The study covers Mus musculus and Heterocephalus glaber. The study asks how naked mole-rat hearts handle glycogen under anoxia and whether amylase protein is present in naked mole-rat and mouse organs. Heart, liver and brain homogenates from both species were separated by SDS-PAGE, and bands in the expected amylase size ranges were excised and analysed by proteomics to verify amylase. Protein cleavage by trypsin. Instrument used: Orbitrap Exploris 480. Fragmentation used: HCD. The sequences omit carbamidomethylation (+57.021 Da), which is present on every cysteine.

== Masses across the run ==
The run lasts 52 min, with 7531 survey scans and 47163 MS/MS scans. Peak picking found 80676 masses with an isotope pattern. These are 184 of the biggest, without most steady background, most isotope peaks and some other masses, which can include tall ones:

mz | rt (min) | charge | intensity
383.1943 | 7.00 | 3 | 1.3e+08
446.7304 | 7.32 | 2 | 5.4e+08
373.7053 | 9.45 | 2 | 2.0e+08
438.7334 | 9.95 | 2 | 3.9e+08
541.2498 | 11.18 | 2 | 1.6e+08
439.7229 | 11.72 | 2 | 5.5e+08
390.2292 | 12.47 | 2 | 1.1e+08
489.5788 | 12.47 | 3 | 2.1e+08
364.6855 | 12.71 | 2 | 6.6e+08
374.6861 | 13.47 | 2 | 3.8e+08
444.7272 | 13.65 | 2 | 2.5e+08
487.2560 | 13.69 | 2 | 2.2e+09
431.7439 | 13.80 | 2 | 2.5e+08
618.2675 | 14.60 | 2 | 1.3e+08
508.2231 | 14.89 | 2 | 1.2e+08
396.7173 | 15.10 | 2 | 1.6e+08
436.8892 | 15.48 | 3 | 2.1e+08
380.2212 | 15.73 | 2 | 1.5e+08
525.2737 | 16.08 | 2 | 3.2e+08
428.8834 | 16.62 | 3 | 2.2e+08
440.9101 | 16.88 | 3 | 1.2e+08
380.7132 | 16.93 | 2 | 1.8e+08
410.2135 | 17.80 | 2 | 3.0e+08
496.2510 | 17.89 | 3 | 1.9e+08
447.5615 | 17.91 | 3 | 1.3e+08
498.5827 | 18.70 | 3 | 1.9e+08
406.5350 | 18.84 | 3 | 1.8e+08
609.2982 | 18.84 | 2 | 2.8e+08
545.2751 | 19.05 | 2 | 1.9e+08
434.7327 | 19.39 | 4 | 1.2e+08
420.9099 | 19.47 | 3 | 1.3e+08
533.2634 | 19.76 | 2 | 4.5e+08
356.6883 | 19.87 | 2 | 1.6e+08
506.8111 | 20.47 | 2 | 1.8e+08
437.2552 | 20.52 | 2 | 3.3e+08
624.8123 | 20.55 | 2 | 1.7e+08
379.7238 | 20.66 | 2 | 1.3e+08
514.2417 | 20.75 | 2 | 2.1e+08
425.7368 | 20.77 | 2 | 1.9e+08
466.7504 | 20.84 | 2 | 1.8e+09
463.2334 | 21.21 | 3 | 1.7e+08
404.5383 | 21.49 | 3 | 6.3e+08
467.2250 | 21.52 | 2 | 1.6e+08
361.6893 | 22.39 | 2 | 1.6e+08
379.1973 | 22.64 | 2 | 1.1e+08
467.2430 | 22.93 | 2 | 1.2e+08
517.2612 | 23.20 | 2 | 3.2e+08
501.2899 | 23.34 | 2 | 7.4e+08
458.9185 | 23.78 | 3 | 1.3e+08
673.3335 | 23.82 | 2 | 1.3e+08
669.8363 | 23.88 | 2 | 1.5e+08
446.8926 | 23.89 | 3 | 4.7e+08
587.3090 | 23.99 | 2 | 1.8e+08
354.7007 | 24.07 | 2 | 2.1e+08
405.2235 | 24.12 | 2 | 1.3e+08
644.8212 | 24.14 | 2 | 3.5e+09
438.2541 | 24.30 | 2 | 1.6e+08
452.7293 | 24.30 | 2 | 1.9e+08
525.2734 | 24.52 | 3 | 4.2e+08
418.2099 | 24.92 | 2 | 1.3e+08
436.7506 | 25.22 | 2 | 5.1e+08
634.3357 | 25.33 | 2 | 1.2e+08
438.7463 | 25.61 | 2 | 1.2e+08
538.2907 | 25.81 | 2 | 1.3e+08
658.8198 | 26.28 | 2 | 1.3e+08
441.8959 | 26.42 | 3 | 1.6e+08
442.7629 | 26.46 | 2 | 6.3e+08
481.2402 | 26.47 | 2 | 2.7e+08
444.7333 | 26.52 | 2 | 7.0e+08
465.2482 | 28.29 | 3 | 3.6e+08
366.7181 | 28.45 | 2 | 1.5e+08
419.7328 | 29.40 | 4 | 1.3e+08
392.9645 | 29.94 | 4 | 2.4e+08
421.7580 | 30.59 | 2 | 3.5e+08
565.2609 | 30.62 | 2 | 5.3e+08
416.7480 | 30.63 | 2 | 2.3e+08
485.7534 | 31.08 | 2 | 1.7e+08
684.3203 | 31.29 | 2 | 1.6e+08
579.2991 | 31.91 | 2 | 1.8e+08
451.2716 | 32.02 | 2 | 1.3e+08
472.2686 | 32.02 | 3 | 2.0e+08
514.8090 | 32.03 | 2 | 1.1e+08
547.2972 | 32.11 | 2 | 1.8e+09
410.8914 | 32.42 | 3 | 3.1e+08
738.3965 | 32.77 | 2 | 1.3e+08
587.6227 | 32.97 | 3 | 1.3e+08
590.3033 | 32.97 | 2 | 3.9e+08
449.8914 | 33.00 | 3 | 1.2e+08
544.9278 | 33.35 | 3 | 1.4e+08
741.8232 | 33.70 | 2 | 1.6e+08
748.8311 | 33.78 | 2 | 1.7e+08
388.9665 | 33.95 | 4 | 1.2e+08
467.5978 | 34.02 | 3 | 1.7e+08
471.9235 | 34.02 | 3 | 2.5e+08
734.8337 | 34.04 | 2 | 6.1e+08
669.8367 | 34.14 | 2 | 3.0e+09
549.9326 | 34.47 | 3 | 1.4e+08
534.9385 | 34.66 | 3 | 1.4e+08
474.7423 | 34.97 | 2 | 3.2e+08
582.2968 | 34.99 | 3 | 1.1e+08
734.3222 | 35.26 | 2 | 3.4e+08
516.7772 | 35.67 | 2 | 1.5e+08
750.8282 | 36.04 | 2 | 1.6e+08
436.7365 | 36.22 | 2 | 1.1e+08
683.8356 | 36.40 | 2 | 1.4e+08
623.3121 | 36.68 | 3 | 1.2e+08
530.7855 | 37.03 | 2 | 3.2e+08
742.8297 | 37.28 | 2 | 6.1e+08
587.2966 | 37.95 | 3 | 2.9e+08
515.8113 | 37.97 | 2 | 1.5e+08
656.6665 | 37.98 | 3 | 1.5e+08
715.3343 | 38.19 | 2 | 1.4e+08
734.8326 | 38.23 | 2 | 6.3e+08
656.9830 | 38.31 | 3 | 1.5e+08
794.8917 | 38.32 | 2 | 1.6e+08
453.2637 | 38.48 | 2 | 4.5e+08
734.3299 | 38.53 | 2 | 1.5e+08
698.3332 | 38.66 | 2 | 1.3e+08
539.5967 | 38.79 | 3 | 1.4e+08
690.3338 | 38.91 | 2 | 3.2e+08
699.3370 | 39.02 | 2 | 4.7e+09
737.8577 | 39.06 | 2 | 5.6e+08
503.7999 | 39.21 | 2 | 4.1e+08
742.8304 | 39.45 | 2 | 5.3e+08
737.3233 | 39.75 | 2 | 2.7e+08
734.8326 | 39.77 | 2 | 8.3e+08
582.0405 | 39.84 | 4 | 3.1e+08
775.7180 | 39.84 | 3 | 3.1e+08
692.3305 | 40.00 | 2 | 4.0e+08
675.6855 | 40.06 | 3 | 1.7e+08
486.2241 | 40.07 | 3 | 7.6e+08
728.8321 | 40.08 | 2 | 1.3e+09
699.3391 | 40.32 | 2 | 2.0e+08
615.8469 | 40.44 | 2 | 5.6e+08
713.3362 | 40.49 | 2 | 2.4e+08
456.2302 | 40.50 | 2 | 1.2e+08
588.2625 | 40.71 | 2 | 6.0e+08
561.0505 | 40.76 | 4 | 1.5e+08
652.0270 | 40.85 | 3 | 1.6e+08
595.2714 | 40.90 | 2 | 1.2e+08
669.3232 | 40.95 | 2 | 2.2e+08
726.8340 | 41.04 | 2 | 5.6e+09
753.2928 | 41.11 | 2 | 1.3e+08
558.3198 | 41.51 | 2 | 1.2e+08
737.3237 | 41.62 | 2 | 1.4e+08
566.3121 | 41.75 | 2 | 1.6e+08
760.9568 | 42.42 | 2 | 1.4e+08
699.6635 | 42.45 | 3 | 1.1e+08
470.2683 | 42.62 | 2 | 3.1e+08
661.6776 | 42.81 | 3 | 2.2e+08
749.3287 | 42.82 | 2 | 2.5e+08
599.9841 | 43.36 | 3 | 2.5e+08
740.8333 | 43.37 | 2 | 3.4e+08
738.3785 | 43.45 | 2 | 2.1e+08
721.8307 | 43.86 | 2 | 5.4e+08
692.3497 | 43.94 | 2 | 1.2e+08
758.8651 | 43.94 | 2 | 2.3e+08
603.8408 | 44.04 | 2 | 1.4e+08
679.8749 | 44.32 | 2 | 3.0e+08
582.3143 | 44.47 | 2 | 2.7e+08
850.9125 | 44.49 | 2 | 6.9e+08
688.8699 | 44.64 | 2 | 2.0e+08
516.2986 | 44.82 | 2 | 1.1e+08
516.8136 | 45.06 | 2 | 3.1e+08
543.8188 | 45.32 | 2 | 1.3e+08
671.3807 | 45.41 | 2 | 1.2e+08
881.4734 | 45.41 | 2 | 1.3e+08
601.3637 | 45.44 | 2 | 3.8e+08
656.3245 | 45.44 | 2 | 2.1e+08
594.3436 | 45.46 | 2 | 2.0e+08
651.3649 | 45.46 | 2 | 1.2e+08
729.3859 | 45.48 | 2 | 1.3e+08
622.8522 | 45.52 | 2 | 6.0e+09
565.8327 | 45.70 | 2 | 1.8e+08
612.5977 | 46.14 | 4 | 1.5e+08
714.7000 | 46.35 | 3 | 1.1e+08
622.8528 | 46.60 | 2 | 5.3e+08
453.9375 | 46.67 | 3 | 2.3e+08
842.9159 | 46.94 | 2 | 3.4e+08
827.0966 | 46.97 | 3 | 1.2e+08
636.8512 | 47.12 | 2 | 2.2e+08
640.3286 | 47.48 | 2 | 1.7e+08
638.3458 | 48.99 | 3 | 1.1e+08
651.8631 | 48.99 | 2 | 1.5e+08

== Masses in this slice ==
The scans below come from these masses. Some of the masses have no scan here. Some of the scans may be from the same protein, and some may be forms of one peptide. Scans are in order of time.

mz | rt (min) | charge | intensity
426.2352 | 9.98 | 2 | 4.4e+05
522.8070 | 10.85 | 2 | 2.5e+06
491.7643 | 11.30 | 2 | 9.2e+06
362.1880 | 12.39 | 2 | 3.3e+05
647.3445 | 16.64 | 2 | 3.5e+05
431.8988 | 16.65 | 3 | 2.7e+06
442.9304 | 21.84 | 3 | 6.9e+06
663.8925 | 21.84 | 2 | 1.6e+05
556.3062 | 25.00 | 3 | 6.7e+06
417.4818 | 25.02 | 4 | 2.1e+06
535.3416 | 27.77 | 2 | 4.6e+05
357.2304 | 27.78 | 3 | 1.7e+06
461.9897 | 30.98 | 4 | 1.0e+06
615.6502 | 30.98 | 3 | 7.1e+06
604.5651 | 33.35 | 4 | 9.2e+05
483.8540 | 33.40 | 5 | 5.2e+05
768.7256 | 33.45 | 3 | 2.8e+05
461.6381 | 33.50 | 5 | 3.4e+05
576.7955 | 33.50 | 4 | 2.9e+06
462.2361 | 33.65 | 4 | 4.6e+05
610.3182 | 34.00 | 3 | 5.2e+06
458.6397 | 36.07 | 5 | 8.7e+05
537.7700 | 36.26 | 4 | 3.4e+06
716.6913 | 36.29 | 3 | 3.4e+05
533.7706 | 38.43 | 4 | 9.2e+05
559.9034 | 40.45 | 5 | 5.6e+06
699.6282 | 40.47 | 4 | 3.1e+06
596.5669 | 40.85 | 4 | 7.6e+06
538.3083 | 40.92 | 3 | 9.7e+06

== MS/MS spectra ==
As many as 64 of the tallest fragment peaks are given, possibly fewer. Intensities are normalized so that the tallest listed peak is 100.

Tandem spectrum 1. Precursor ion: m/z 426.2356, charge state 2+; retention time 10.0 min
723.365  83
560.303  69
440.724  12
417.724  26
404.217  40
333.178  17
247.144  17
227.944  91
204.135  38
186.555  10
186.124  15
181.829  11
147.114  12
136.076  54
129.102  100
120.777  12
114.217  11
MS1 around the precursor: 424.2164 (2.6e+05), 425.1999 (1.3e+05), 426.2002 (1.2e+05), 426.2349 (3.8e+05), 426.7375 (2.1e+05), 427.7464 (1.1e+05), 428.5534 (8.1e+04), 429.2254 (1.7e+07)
Suggested sequence: KYGVAEGK (very high, 99%)
Peak labels: {"y1-H2O": 129.10, "immonium Y": 136.08, "y1": 147.11, "y2-H2O": 186.12, "y2": 204.14, "y3": 333.18, "y4": 404.22, "prec-NH3 2+": 417.72, "y6": 560.30, "y7": 723.37}

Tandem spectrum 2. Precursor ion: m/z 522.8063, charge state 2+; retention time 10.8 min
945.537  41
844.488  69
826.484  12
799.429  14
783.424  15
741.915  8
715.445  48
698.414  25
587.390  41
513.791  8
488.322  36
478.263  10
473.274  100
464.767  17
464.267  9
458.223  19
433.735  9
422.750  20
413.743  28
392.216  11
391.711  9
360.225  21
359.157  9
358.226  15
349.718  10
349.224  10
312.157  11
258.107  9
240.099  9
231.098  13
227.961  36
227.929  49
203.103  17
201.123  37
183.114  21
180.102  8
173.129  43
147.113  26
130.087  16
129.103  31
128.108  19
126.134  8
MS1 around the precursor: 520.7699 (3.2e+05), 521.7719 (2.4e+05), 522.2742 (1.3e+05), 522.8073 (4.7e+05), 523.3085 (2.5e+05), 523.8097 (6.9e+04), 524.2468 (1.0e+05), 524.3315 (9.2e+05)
Suggested sequence: VTEQVKNVK (very high, 99%)
Peak labels: {"y1-H2O": 129.10, "y1-NH3": 130.09, "y1": 147.11, "a2": 173.13, "b2-H2O": 183.11, "b2": 201.12, "internal-TE-CO": 203.10, "internal-TE": 231.10, "internal-EQ-H2O": 240.10, "internal-EQ": 258.11, "b3-H2O": 312.16, "y6-NH3 2+": 349.72, "y6 2+": 358.23, "internal-TEQ": 359.16, "y3": 360.23, "b7-NH3 2+": 391.71, "y7-H2O 2+": 413.74, "y7 2+": 422.75, "b4": 458.22, "y8-H2O 2+": 464.27, "y8-NH3 2+": 464.77, "y8 2+": 473.27, "y4": 488.32, "prec-H2O 2+": 513.79, "y5": 587.39, "y6-NH3": 698.41, "y6": 715.45, "b7": 799.43, "y7-H2O": 826.48, "y7": 844.49, "y8": 945.54}

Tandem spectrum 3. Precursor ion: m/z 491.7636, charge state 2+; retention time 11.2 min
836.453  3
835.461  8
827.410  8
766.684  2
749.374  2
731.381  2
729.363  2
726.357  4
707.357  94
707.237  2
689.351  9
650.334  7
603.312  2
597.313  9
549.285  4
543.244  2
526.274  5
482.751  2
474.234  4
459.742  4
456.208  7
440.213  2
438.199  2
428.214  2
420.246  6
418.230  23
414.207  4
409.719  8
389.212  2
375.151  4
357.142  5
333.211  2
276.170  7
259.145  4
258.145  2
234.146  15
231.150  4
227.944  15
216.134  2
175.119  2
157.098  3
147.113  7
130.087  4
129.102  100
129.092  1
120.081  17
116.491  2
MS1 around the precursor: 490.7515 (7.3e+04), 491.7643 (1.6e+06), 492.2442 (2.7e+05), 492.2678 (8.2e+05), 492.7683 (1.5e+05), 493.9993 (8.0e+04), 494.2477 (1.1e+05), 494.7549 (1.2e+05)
Suggested sequence: FKGTESVSK (very high, 99%)
Peak labels: {"immonium F": 120.08, "y1-H2O": 129.10, "y1-NH3": 130.09, "y1": 147.11, "y2-H2O": 216.13, "y2": 234.15, "b2-NH3": 259.15, "b2": 276.17, "y3": 333.21, "internal-GTES": 375.15, "y8-NH3 2+": 409.72, "y8 2+": 418.23, "y4": 420.25, "prec-H2O 2+": 482.75, "y5": 549.29, "y6": 650.33, "y7-H2O": 689.35, "y7": 707.36, "b7-H2O": 731.38, "b7": 749.37, "y8": 835.46}
Probably mixed in: GVTEAHVDR (2+, m/z 492.25): b2 157.10, y1 175.12, b3 258.15, y3 389.21, y4 526.27, y5 597.31, y6 726.36

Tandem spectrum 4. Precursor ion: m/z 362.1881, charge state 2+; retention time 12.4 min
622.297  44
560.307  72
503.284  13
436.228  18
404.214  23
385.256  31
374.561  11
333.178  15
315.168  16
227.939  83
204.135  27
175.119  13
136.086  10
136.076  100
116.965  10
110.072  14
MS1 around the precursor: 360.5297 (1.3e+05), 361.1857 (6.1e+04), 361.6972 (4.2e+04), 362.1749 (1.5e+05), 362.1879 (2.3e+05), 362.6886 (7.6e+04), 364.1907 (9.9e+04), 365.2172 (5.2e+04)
Against scan 1, the neutral mass is about 128.09 Da lighter. Recurring here: that scan's y2, y3, y4 and y6.
Suggested sequence: YGVAEGK (very high, 99%)
Peak labels: {"immonium Y": 136.08, "y2": 204.14, "y3-H2O": 315.17, "y3": 333.18, "y4": 404.21, "y5": 503.28, "y6": 560.31}

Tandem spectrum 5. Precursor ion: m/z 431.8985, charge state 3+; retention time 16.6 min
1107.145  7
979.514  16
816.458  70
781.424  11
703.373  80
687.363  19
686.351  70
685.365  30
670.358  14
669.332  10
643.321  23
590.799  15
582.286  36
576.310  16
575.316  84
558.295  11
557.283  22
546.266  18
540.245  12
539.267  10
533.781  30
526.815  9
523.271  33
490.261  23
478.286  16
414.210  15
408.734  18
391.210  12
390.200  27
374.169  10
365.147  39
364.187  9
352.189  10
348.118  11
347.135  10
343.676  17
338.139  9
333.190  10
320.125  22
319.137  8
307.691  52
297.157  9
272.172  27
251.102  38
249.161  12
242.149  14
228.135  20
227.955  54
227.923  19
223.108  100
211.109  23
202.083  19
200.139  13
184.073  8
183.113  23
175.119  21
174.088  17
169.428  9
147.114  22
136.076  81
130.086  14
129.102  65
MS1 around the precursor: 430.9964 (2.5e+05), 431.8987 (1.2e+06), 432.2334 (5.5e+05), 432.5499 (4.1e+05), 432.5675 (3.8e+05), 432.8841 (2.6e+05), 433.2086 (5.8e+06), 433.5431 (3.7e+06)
Suggested sequence: LNSYIQGKNEK (very high, 99%)
Peak labels: {"y1-H2O": 129.10, "y1-NH3": 130.09, "immonium Y": 136.08, "y1": 147.11, "internal-NS-CO": 174.09, "internal-NS-H2O": 184.07, "a2": 200.14, "internal-NS": 202.08, "b2-NH3": 211.11, "internal-SY-CO": 223.11, "b2": 228.14, "internal-IQ": 242.15, "internal-SY": 251.10, "b3-H2O": 297.16, "y6-NH3 2+": 343.68, "internal-NSY-H2O": 347.14, "y6 2+": 352.19, "internal-SYI": 364.19, "internal-NSY": 365.15, "y3": 390.20, "y7 2+": 408.73, "y8 2+": 490.26, "y9 2+": 533.78, "y5-NH3": 558.30, "y5": 575.32, "y10-NH3 2+": 582.29, "y10 2+": 590.80, "y6-H2O": 685.37, "y6-NH3": 686.35, "y6": 703.37, "y7": 816.46, "y8": 979.51}

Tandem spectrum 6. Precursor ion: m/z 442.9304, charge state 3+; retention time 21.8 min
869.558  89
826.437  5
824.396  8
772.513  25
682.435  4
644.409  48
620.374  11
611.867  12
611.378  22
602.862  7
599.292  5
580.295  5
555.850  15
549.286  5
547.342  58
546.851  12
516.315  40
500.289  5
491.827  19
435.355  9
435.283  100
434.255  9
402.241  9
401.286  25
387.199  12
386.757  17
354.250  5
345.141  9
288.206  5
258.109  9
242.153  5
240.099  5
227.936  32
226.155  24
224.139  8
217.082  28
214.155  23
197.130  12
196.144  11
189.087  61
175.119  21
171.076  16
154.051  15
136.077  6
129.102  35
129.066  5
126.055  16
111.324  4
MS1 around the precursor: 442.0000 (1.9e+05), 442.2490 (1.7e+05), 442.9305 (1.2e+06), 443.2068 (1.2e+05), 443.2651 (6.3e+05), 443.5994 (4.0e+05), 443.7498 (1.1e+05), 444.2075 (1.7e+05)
Suggested sequence: SEQLPKKDIIR (very high, 99%)
Peak labels: {"y1": 175.12, "a2": 189.09, "b2": 217.08, "internal-PK": 226.16, "internal-EQ-H2O": 240.10, "internal-EQ": 258.11, "y2": 288.21, "b3": 345.14, "internal-PKK": 354.25, "y6 2+": 386.76, "y3": 401.29, "y7 2+": 435.28, "y8 2+": 491.83, "y4": 516.32, "y9-H2O 2+": 546.85, "y9-NH3 2+": 547.34, "y9 2+": 555.85, "y10-H2O 2+": 611.38, "y10-NH3 2+": 611.87, "y10 2+": 620.37, "y5": 644.41, "y6": 772.51, "y7": 869.56}

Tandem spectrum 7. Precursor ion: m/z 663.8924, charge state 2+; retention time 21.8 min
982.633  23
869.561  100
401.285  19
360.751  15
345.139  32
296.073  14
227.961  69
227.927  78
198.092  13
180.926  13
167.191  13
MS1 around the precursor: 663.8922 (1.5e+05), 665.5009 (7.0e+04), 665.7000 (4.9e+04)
The same neutral mass as scan 6, in a different charge state and at about the same time. Recurring here: scan 6's b3, y3 and y7.
Suggested sequence: SEQLPKKDIIR (high, 90%)
Peak labels: {"b3": 345.14, "y3": 401.29, "y7": 869.56, "y8": 982.63}

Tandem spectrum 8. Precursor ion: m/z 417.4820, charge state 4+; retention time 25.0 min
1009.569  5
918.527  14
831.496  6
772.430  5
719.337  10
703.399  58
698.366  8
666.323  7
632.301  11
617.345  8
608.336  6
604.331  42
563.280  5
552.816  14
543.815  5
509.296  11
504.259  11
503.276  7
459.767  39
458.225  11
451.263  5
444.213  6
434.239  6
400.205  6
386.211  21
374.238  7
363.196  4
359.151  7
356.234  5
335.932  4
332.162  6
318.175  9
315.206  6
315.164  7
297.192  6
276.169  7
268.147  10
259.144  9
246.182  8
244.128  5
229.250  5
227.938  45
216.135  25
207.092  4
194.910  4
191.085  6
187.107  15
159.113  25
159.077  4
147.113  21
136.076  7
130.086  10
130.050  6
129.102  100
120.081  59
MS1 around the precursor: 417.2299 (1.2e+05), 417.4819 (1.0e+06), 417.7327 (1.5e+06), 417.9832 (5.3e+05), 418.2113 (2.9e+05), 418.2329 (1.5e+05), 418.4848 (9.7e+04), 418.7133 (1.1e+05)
Compared with scan 3, this peptide measures about 684.39 Da heavier. Shared peaks include scan 3's b2 and y1. Moved by the same mass: scan 3's y2 to 918.53 (y8 here).
Suggested sequence: FKGTESVSKVTEQVK (very high, 99%)
Peak labels: {"immonium F": 120.08, "y1-H2O": 129.10, "y1-NH3": 130.09, "y1": 147.11, "internal-GT": 159.08, "internal-SV-CO": 159.11, "internal-SV": 187.11, "internal-SK": 216.14, "y2": 246.18, "b2-NH3": 259.14, "b2": 276.17, "y3": 374.24, "b4": 434.24, "internal-VTEQ": 458.23, "y8 2+": 459.77, "y9 2+": 509.30, "y10-H2O 2+": 543.82, "y10 2+": 552.82, "b5": 563.28, "y5": 604.33, "y11-H2O 2+": 608.34, "y11 2+": 617.35, "b6-H2O": 632.30, "y6": 703.40, "y7": 831.50, "y8": 918.53}

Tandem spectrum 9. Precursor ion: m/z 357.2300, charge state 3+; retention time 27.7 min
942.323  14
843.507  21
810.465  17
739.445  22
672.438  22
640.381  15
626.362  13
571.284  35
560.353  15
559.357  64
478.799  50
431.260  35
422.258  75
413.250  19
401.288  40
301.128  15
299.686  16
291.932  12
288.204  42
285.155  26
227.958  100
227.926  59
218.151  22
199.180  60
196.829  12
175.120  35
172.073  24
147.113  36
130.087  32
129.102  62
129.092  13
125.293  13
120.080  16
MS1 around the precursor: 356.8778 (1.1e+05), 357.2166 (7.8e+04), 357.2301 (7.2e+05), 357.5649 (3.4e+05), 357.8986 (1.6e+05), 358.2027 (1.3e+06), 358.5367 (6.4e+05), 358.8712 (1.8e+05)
Suggested sequence: LLGNIKNVAK (very high, 99%)
Peak labels: {"y1-H2O": 129.10, "y1-NH3": 130.09, "y1": 147.11, "a2": 199.18, "y2": 218.15, "internal-LGN": 285.16, "y4-H2O": 413.25, "y8 2+": 422.26, "y4": 431.26, "y9 2+": 478.80, "y5": 559.36, "y6": 672.44, "y8": 843.51}

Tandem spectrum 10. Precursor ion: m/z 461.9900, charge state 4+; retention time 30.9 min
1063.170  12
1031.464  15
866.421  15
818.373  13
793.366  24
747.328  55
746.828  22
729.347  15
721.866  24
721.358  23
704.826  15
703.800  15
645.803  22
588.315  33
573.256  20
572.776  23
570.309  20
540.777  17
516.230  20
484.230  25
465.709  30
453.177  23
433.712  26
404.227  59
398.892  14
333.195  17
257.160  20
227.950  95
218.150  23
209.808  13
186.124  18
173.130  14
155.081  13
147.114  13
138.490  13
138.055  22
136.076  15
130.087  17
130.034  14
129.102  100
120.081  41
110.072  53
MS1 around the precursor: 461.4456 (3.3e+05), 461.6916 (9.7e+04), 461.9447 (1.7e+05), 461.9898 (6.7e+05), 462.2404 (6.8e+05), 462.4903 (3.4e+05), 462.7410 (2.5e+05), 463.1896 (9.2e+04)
Suggested sequence: AGKFPSLLTHNENM(ox)AAK (very high, 99%)
Peak labels: {"immonium H": 110.07, "immonium F": 120.08, "y1-H2O": 129.10, "y1-NH3": 130.09, "y1": 147.11, "y2": 218.15, "b3": 257.16, "internal-GKF": 333.20, "b4": 404.23, "y8-CH4SO 2+": 433.71, "y8 2+": 465.71, "y9 2+": 516.23, "y10-CH4SO 2+": 540.78, "b6-H2O": 570.31, "y10 2+": 572.78, "b6": 588.32, "y13 2+": 721.36, "y13 2+ isotope": 721.87, "y7": 793.37, "y9": 1031.46}

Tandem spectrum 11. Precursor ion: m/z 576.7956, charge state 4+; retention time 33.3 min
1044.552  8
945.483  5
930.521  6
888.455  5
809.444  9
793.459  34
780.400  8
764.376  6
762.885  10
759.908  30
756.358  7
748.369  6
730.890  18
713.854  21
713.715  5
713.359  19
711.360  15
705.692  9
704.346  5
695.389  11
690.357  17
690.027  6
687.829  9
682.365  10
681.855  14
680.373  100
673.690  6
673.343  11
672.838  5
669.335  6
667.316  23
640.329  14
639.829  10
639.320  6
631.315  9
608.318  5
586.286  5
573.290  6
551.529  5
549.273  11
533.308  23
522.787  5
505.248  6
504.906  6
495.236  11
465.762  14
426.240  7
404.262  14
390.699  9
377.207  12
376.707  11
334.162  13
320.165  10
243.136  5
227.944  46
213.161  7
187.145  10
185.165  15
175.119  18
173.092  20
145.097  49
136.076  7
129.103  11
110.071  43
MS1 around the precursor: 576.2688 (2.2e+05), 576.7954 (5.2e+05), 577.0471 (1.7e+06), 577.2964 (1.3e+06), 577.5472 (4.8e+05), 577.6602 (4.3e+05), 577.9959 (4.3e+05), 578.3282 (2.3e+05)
Suggested sequence: TANKDHLVM(ox)AYNHLFETKR (very high, 99%)
Peak labels: {"immonium H": 110.07, "immonium Y": 136.08, "a2": 145.10, "b2": 173.09, "y1": 175.12, "internal-LV-CO": 185.17, "internal-LV": 213.16, "b6 2+": 334.16, "b7 2+": 390.70, "y3": 404.26, "y7 2+": 465.76, "b9-NH3 2+": 505.25, "y8 2+": 522.79, "y4": 533.31, "b10 2+": 549.27, "y18 4+": 551.53, "y10-NH3 2+": 631.32, "a6": 639.32, "y10 2+": 639.83, "y10 2+ isotope": 640.33, "b6": 667.32, "y16 3+": 673.34, "y5": 680.37, "b12 2+": 687.83, "y11-H2O 2+": 704.35, "y17 3+": 711.36, "y11 2+": 713.36, "y11 2+ isotope": 713.85, "y12-CH4SO 2+": 730.89, "b13 2+": 756.36, "y12 2+": 762.89, "b7": 780.40, "y6": 793.46, "y7": 930.52, "y15 2+": 945.48, "y8": 1044.55}

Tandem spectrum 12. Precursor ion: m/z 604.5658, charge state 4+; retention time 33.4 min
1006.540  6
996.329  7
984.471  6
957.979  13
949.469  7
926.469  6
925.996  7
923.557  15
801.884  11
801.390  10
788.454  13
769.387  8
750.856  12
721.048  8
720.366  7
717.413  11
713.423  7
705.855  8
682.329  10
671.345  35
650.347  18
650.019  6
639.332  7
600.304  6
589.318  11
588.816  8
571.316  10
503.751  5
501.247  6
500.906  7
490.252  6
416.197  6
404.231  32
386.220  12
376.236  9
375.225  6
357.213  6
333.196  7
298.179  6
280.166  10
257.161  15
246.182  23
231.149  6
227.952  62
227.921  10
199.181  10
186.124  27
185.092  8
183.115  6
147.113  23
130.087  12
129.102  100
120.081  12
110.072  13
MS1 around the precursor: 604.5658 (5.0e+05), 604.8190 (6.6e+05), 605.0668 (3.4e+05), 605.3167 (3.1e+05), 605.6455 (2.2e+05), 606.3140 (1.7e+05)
Against scan 10, the neutral mass is about 570.30 Da heavier. Shared peaks include that scan's b3, b4 and y1. Moved by the same mass, divided by the ion's charge: scan 10's y2 to 788.45 (y7 here), y8 2+ to 750.86 (y13 2+ here), y9 2+ to 801.39 (y14 2+ here).
Suggested sequence: AGKFPSLLTHNENM(ox)AAKVDEVK (very high, 99%)
Peak labels: {"immonium H": 110.07, "b3-H2O 2+": 120.08, "y1-H2O": 129.10, "y1-NH3": 130.09, "y1": 147.11, "internal-PS": 185.09, "internal-GK": 186.12, "y2": 246.18, "b3": 257.16, "internal-PSL-H2O": 280.17, "internal-PSL": 298.18, "y3-H2O": 357.21, "y3": 375.23, "a4": 376.24, "b4-H2O": 386.22, "b4": 404.23, "y4": 490.25, "y13 3+": 500.91, "y5-H2O": 571.32, "y5": 589.32, "prec-NH3 4+": 600.30, "b12-H2O 2+": 639.33, "y18 3+": 671.35, "y12 2+": 682.33, "y6": 717.41, "y19 3+": 720.37, "y13 2+": 750.86, "y14-CH4SO 2+": 769.39, "y7": 788.45, "y14 2+": 801.39, "y14 2+ isotope": 801.88, "y17-NH3 2+": 949.47, "y17 2+": 957.98, "y9": 1006.54}

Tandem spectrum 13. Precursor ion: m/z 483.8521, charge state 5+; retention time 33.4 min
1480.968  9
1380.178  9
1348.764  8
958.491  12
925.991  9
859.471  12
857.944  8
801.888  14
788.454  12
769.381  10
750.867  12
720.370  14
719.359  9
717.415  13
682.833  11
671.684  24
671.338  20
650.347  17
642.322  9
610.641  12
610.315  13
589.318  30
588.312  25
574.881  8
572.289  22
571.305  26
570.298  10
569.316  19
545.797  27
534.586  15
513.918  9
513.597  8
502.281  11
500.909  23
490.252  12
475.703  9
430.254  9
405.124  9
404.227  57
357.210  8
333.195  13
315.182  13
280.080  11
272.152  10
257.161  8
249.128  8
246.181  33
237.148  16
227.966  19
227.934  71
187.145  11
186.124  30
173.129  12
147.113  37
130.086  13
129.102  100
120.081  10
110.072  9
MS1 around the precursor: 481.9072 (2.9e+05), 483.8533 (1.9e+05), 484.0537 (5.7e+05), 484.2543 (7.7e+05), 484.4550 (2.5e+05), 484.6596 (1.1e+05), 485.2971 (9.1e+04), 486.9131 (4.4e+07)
Same neutral mass as scan 12, in a different charge state and at about the same time. Recurring here: that scan's y4, y5, y6, y7, y13 2+, y13 3+, y18 3+ and y19 3+.
Suggested sequence: AGKFPSLLTHNENM(ox)AAKVDEVK (very high, 99%)
Peak labels: {"immonium H": 110.07, "b3-H2O 2+": 120.08, "y1-H2O": 129.10, "y1-NH3": 130.09, "y1": 147.11, "internal-GK": 186.12, "y2": 246.18, "b3": 257.16, "internal-GKF": 333.20, "y3-H2O": 357.21, "b4": 404.23, "y8 2+": 430.25, "y4": 490.25, "y13 3+": 500.91, "y14 3+": 534.59, "b6-H2O": 570.30, "y5-H2O": 571.31, "y15 3+": 572.29, "b6": 588.31, "y5": 589.32, "y18 3+": 671.34, "y6": 717.42, "y19 3+": 720.37, "y13 2+": 750.87, "y7": 788.45, "y8": 859.47}

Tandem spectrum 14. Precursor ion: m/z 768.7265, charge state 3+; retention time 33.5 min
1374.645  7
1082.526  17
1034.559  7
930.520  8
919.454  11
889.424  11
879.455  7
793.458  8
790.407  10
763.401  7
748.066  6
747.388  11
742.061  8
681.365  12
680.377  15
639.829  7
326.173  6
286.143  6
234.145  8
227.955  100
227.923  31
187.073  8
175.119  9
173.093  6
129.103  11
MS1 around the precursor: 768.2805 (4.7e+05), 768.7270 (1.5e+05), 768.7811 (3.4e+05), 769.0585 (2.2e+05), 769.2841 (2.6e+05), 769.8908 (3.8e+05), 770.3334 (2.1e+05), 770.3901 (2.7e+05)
The same neutral mass as scan 11, at another charge and at about the same time. Recurring here: that scan's b2, y1, y5, y6, y7 and y10 2+.
Suggested sequence: TANKDHLVM(ox)AYNHLFETKR (high, 90%)
Peak labels: {"b2": 173.09, "y1": 175.12, "y10 2+": 639.83, "y5": 680.38, "prec-CH4SO 3+": 747.39, "y6": 793.46, "b8": 879.46, "y7": 930.52, "b12": 1374.65}

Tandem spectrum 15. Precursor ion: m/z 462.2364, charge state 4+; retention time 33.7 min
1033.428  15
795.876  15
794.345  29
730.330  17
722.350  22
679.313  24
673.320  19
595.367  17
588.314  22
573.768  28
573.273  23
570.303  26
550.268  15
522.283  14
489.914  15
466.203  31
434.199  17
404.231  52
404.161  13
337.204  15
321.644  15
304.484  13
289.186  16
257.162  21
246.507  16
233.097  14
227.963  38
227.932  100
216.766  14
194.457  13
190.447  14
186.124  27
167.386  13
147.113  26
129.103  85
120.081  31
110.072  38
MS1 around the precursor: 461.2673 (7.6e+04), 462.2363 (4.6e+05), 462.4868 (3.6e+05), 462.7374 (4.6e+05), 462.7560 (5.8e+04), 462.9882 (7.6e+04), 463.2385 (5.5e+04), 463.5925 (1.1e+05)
Compared with scan 10, this peptide measures about 0.99 Da heavier. Recurring here: that scan's b3, b4, b6 and y1. Shifted by that mass, divided by the ion's charge: scan 10's y7 to 794.35, y8 2+ to 466.20, y10 2+ to 573.27.
Suggested sequence: AGKFPSLLTHN(deam)ENM(ox)AAK (high, 95%)
Peak labels: {"immonium H": 110.07, "b3-H2O 2+": 120.08, "y1-H2O": 129.10, "y1": 147.11, "internal-GK": 186.12, "b3": 257.16, "y3": 289.19, "internal-NM(ox)AA": 404.16, "b4": 404.23, "y8 2+": 466.20, "y5": 550.27, "b6-H2O": 570.30, "y10 2+": 573.27, "b6": 588.31, "y12 2+": 673.32, "y6": 679.31, "y7": 794.35}

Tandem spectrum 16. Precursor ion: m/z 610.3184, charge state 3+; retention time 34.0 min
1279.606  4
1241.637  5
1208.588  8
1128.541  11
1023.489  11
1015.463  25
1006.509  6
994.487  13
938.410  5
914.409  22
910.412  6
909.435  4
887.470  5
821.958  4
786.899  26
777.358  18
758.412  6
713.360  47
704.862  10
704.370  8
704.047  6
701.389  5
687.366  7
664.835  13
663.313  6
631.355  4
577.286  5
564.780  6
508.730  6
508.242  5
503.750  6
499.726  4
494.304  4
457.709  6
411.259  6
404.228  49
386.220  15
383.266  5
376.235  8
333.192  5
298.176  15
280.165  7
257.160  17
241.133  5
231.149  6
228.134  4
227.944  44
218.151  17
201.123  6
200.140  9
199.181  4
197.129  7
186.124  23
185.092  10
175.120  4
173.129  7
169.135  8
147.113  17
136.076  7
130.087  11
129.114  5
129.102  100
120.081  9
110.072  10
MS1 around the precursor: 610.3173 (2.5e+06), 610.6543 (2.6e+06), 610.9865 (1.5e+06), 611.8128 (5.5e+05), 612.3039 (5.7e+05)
Relative to scan 10, the neutral mass is about 16.00 Da lighter. Shared peaks include scan 10's b3, b4, y1 and y2. Moved by the same mass, divided by the ion's charge: scan 10's y7 to 777.36, y8 2+ to 457.71, y9 to 1015.46, y9 2+ to 508.24, y10 2+ to 564.78.
Suggested sequence: AGKFPSLLTHNENMAAK (very high, 99%)
Peak labels: {"immonium H": 110.07, "b3-H2O 2+": 120.08, "y1-H2O": 129.10, "y1-NH3": 130.09, "y1": 147.11, "internal-PS": 185.09, "internal-GK": 186.12, "y2-H2O": 200.14, "y2-NH3": 201.12, "y2": 218.15, "b3": 257.16, "internal-PSL-H2O": 280.17, "internal-PSL": 298.18, "internal-GKF": 333.19, "a4": 376.24, "b4-H2O": 386.22, "b4": 404.23, "internal-PSLL": 411.26, "y8 2+": 457.71, "y9-NH3 2+": 499.73, "y9 2+": 508.24, "y10 2+": 564.78, "y6": 663.31, "y12 2+": 664.84, "b7": 701.39, "y13-H2O 2+": 704.37, "y13-NH3 2+": 704.86, "y13 2+": 713.36, "y7": 777.36, "y14 2+": 786.90, "y8": 914.41, "y9": 1015.46, "y10": 1128.54, "y11": 1241.64}

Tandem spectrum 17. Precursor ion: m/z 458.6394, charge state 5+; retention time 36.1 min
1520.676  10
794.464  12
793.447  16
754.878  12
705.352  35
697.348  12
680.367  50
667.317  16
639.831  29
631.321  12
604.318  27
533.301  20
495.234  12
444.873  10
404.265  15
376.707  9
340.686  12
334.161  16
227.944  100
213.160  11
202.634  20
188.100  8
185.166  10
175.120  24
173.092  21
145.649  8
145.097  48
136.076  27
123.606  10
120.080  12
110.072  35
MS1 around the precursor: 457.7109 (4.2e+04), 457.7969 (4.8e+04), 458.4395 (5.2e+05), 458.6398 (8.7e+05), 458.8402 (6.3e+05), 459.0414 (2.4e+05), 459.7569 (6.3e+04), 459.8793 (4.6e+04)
Suggested sequence: TANKDHLVMAYNHLFETKR selected as M+1 (very high, 99%)
Peak labels: {"immonium H": 110.07, "immonium F": 120.08, "immonium Y": 136.08, "a2": 145.10, "b2": 173.09, "y1": 175.12, "internal-LV-CO": 185.17, "y3 2+": 202.63, "internal-LV": 213.16, "b6 2+": 334.16, "y5 2+": 340.69, "y3": 404.27, "internal-NKDH": 495.23, "y4": 533.30, "y9 2+": 604.32, "y10-NH3 2+": 631.32, "y10 2+": 639.83, "b6": 667.32, "y5": 680.37, "y11 2+": 705.35, "y12 2+": 754.88, "y6": 793.45}

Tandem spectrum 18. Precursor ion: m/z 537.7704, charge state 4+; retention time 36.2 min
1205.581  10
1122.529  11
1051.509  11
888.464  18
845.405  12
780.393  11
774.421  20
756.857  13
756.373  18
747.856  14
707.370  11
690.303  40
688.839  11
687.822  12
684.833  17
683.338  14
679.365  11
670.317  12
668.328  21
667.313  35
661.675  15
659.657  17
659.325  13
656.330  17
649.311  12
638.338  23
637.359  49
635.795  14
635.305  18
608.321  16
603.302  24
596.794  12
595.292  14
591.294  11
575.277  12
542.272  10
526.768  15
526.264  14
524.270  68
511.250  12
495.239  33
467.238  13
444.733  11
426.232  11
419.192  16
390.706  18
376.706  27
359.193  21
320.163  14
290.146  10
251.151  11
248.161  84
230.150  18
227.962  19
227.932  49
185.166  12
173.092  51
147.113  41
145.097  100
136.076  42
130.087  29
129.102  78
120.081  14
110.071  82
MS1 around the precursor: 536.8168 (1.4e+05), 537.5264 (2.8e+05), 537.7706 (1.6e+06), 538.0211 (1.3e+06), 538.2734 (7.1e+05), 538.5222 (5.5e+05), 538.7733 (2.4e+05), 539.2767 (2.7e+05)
Relative to scan 11, this peptide measures about 156.10 Da lighter. Shared peaks include that scan's b2, b6, b7, b7 2+ and b12 2+. Shifted by that mass: that scan's y3 to 248.16 (y2 here), y5 to 524.27 (y4 here), y6 to 637.36 (y5 here), y7 to 774.42 (y6 here), y8 to 888.46 (y7 here).
Suggested sequence: TANKDHLVM(ox)AYNHLFETK (very high, 99%)
Peak labels: {"immonium H": 110.07, "immonium F": 120.08, "y1-H2O": 129.10, "y1-NH3": 130.09, "immonium Y": 136.08, "a2": 145.10, "y1": 147.11, "b2": 173.09, "y2-H2O": 230.15, "y2": 248.16, "internal-HL": 251.15, "y3-H2O": 359.19, "b7 2+": 390.71, "y7 2+": 444.73, "y4": 524.27, "y8 2+": 526.26, "y8 2+ isotope": 526.77, "b14 3+": 542.27, "b15 3+": 591.29, "y10-CH4SO 2+": 603.30, "y10 2+": 635.31, "y5": 637.36, "b6-H2O": 649.31, "y16 3+": 659.33, "y16 3+ isotope": 659.66, "b6": 667.31, "y11 2+": 684.83, "b12 2+": 687.82, "b13-NH3 2+": 747.86, "y6": 774.42, "b7": 780.39, "y7": 888.46, "y8": 1051.51}

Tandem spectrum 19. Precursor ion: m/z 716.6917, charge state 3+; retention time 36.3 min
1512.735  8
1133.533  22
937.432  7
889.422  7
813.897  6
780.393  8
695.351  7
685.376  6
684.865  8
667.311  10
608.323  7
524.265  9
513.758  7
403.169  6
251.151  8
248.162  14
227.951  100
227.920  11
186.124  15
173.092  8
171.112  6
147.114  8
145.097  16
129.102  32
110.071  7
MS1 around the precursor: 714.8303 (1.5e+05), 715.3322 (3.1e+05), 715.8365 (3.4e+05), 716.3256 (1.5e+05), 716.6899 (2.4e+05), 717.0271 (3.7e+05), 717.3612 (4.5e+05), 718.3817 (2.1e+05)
Same neutral mass as scan 18, at another charge and at about the same time. Recurring here: that scan's b2, b6, b7, y1, y2 and y4.
Suggested sequence: TANKDHLVM(ox)AYNHLFETK (high, 90%)
Peak labels: {"immonium H": 110.07, "y1-H2O": 129.10, "a2": 145.10, "y1": 147.11, "b2": 173.09, "y2": 248.16, "b9 2+": 513.76, "y4": 524.27, "b6": 667.31, "b7": 780.39}

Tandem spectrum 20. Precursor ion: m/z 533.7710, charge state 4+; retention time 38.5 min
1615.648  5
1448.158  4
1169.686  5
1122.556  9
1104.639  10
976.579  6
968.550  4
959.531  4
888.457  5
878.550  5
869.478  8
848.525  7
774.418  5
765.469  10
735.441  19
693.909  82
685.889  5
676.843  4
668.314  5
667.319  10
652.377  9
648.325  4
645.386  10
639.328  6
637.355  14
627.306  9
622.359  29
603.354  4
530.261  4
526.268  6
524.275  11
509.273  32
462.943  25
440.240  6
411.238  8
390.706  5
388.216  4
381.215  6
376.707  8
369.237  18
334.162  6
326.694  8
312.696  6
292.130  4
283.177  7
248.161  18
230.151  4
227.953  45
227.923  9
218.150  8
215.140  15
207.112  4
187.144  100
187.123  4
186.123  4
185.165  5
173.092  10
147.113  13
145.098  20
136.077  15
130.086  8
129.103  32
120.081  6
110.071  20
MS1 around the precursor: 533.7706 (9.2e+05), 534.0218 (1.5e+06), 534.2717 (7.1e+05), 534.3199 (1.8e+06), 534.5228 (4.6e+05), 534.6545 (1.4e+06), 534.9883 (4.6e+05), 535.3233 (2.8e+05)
Compared with scan 18, the neutral mass is about 16.00 Da lighter. Shared peaks include scan 18's b7 2+, y1, y2, y4, y5, y6, y7 and y8 2+. Shifted by that mass, divided by the ion's charge: that scan's y10 2+ to 627.31, y11 2+ to 676.84.
Suggested sequence: TANKDHLVMAYNHLFETK (very high, 99%)
Peak labels: {"immonium H": 110.07, "immonium F": 120.08, "y1-H2O": 129.10, "y1-NH3": 130.09, "immonium Y": 136.08, "a2": 145.10, "y1": 147.11, "b2": 173.09, "y2-H2O": 230.15, "y2": 248.16, "b6 2+": 334.16, "b7 2+": 390.71, "b8 2+": 440.24, "y4": 524.28, "y8 2+": 526.27, "b5": 530.26, "y10 2+": 627.31, "y5": 637.36, "b6": 667.32, "y11-NH3 2+": 668.31, "y11 2+": 676.84, "y6": 774.42, "y7": 888.46, "y9": 1122.56}
Probably mixed in: TIPGKQQLLIGAYAK (3+, m/z 534.32): b2 215.14, y2 218.15, y3 381.22, y5 509.27, y6 622.36, y7 735.44, y8 848.53, y10 1104.64

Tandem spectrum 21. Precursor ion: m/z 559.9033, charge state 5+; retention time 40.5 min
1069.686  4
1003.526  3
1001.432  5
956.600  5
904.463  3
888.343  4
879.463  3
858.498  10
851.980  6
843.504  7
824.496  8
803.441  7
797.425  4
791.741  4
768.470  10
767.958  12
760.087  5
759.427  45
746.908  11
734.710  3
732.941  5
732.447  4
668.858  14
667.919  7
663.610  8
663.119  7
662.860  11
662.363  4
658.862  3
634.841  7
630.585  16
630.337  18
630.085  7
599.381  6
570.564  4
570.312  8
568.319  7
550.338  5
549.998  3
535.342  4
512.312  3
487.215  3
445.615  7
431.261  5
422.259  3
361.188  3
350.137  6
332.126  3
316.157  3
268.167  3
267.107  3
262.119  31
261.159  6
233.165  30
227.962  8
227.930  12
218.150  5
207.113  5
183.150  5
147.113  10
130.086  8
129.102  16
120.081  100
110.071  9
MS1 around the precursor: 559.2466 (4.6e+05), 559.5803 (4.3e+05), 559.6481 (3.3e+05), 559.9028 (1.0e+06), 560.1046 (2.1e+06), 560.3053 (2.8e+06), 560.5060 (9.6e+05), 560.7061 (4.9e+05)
Relative to scan 9, this peptide measures about 1725.81 Da heavier. Shared peaks include that scan's y1, y2, y4, y8 and y8 2+.
Suggested sequence: FLQEHGSDSFLAEHKLLGNIKNVAK (very high, 99%)
Peak labels: {"immonium H": 110.07, "immonium F": 120.08, "y1-H2O": 129.10, "y1-NH3": 130.09, "y1": 147.11, "y2": 218.15, "a2": 233.17, "b2": 261.16, "internal-EH": 267.11, "internal-DSF-H2O": 332.13, "internal-DSF": 350.14, "y8 2+": 422.26, "y4": 431.26, "y12 3+": 445.62, "y14 3+": 512.31, "y10 2+": 535.34, "y15 3+": 550.00, "y11 2+": 599.38, "y12 2+": 667.92, "y13 2+": 732.45, "y21 3+": 760.09, "y14 2+": 767.96, "y15 2+": 824.50, "y8": 843.50, "y9": 956.60, "b9": 1001.43, "y10": 1069.69}

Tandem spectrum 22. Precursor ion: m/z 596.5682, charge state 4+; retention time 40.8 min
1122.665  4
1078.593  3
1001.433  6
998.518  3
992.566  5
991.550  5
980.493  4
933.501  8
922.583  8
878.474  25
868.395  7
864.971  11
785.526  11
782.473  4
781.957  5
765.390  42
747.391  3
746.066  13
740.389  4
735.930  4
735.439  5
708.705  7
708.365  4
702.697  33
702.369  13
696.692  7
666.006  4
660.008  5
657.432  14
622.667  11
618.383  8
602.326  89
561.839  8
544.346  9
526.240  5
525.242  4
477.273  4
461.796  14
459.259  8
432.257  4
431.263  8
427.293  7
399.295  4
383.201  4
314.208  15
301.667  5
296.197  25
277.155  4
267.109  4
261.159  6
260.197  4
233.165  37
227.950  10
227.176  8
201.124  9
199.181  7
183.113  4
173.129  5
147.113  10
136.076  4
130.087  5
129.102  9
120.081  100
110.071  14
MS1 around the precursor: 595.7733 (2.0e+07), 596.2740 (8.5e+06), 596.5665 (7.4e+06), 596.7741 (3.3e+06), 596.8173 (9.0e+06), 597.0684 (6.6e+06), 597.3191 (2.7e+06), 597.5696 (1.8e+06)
Relative to scan 21, the neutral mass is about 412.24 Da lighter. Shared peaks include scan 21's b2, b9 and y1. Shifted by that mass, divided by the ion's charge: scan 21's y8 to 431.26 (y4 here), y12 2+ to 461.80 (y8 2+ here), y14 2+ to 561.84 (y10 2+ here), y15 2+ to 618.38 (y11 2+ here), y21 3+ to 622.67 (y17 3+ here).
Suggested sequence: FLQEHGSDSFLAEHKLLGNIK (very high, 99%)
Peak labels: {"immonium H": 110.07, "immonium F": 120.08, "y1-H2O": 129.10, "y1-NH3": 130.09, "y1": 147.11, "internal-LL-CO": 199.18, "internal-LL": 227.18, "a2": 233.17, "y2": 260.20, "b2": 261.16, "internal-EH": 267.11, "y4": 431.26, "y8 2+": 461.80, "y5": 544.35, "y10 2+": 561.84, "y11 2+": 618.38, "y17 3+": 622.67, "y6": 657.43, "y19 3+": 708.37, "y19 3+ isotope": 708.71, "y13 2+": 735.44, "y20 3+": 746.07, "y7": 785.53, "y16 2+": 864.97, "y8": 922.58, "y17 2+": 933.50, "b9": 1001.43, "y10": 1122.67}
Probably mixed in: LSILYPATTGR (2+, m/z 596.34): b2 201.12, b3 314.21, b4 427.29, y6 602.33, y7 765.39, y8 878.47, y10 1078.59

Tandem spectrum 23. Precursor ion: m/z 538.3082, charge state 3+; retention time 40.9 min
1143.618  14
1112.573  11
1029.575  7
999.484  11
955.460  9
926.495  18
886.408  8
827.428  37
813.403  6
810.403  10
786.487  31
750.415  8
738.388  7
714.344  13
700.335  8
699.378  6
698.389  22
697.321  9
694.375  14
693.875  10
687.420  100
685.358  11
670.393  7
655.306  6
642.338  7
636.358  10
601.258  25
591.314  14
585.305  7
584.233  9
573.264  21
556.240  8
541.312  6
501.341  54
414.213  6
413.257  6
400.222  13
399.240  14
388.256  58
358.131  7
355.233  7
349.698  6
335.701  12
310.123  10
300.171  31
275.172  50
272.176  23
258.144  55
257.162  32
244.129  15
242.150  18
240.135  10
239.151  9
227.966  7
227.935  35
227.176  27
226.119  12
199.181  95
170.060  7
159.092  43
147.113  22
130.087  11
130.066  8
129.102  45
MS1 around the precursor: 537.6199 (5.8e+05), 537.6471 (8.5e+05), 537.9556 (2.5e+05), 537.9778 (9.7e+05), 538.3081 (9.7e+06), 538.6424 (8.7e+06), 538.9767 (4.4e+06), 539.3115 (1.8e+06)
Suggested sequence: LLDKNNEVWLIQK (very high, 99%)
Peak labels: {"y1-H2O": 129.10, "y1-NH3": 130.09, "y1": 147.11, "immonium W": 159.09, "a2": 199.18, "b2": 227.18, "internal-IQ": 242.15, "internal-DK": 244.13, "y2-H2O": 257.16, "y2-NH3": 258.14, "internal-WL-CO": 272.18, "y2": 275.17, "internal-WL": 300.17, "y5-NH3 2+": 335.70, "b6 2+": 349.70, "internal-LIQ": 355.23, "y3": 388.26, "internal-VWL": 399.24, "internal-WLI": 413.26, "b7 2+": 414.21, "y4": 501.34, "internal-WLIQ": 541.31, "y10 2+": 636.36, "y5-NH3": 670.39, "y11-NH3 2+": 685.36, "y5": 687.42, "y11 2+": 693.88, "y11 2+ isotope": 694.38, "b6": 698.39, "y12 2+": 750.42, "y6": 786.49, "b7-NH3": 810.40, "b7": 827.43, "b8": 926.50, "y8": 1029.58, "b9": 1112.57, "y9": 1143.62}

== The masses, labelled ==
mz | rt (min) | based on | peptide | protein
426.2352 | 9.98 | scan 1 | KYGVAEGK | Tigar
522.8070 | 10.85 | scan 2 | VTEQVKNVK | FKBP3
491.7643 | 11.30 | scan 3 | FKGTESVSK | FKBP3
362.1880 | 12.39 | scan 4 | YGVAEGK | Tigar
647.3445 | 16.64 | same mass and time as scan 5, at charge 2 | LNSYIQGKNEK | HEBP2
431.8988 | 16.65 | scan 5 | LNSYIQGKNEK | HEBP2
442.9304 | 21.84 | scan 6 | SEQLPKKDIIR | FKBP3
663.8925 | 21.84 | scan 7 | SEQLPKKDIIR | FKBP3
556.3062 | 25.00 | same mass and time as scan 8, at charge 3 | FKGTESVSKVTEQVK | FKBP3
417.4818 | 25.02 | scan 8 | FKGTESVSKVTEQVK | FKBP3
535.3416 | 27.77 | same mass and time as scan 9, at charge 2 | LLGNIKNVAK | FKBP3
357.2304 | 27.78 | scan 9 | LLGNIKNVAK | FKBP3
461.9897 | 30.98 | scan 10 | AGKFPSLLTHNENM(ox)AAK | Ribosomal protein (G5BEX1)
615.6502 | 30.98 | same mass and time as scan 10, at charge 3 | AGKFPSLLTHNENM(ox)AAK | Ribosomal protein (G5BEX1)
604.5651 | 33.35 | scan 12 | AGKFPSLLTHNENM(ox)AAKVDEVK | Ribosomal protein (G5BEX1)
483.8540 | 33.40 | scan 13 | AGKFPSLLTHNENM(ox)AAKVDEVK | Ribosomal protein (G5BEX1)
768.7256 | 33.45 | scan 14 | TANKDHLVM(ox)AYNHLFETKR | FKBP3
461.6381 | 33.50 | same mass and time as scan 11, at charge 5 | TANKDHLVM(ox)AYNHLFETKR | FKBP3
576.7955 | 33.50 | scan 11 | TANKDHLVM(ox)AYNHLFETKR | FKBP3
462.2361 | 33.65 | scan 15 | AGKFPSLLTHN(deam)ENM(ox)AAK | Ribosomal protein (G5BEX1)
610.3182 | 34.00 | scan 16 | AGKFPSLLTHNENMAAK | Ribosomal protein (G5BEX1)
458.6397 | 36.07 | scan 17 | TANKDHLVMAYNHLFETKR selected as M+1 | FKBP3
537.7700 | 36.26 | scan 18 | TANKDHLVM(ox)AYNHLFETK | FKBP3
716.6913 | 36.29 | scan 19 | TANKDHLVM(ox)AYNHLFETK | FKBP3
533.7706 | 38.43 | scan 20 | TANKDHLVMAYNHLFETK | FKBP3
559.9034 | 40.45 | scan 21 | FLQEHGSDSFLAEHKLLGNIKNVAK | FKBP3
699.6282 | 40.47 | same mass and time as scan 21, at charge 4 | FLQEHGSDSFLAEHKLLGNIKNVAK | FKBP3
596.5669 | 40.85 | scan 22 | FLQEHGSDSFLAEHKLLGNIK | FKBP3
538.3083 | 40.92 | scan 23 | LLDKNNEVWLIQK | HEBP2

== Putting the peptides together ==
- Scans 1 and 4: 2 peptides of Fructose-2,6-bisphosphatase TIGAR (Tigar, A0AAX6S3I2, Heterocephalus glaber). These scans cover residues 110-117 of its 284 residues.
- Scans 2, 3, 6, 7, 8, 9, 11, 14, 17, 18, 19, 20, 21 and 22: 9 peptides of peptidylprolyl isomerase (FKBP3, G5BUQ7, Heterocephalus glaber). These scans cover residues 17-89 of its 224 residues.
- Scans 5 and 23: 2 peptides of Heme-binding protein 2 (HEBP2, A0A0P6IX69, Heterocephalus glaber). These scans cover residues 69-79 and 185-197 of its 205 residues.
- Scans 10, 12, 13, 15 and 16: 2 peptides of Ribosomal protein (GW7_00645, G5BEX1, Heterocephalus glaber). These scans cover residues 179-200 of its 265 residues.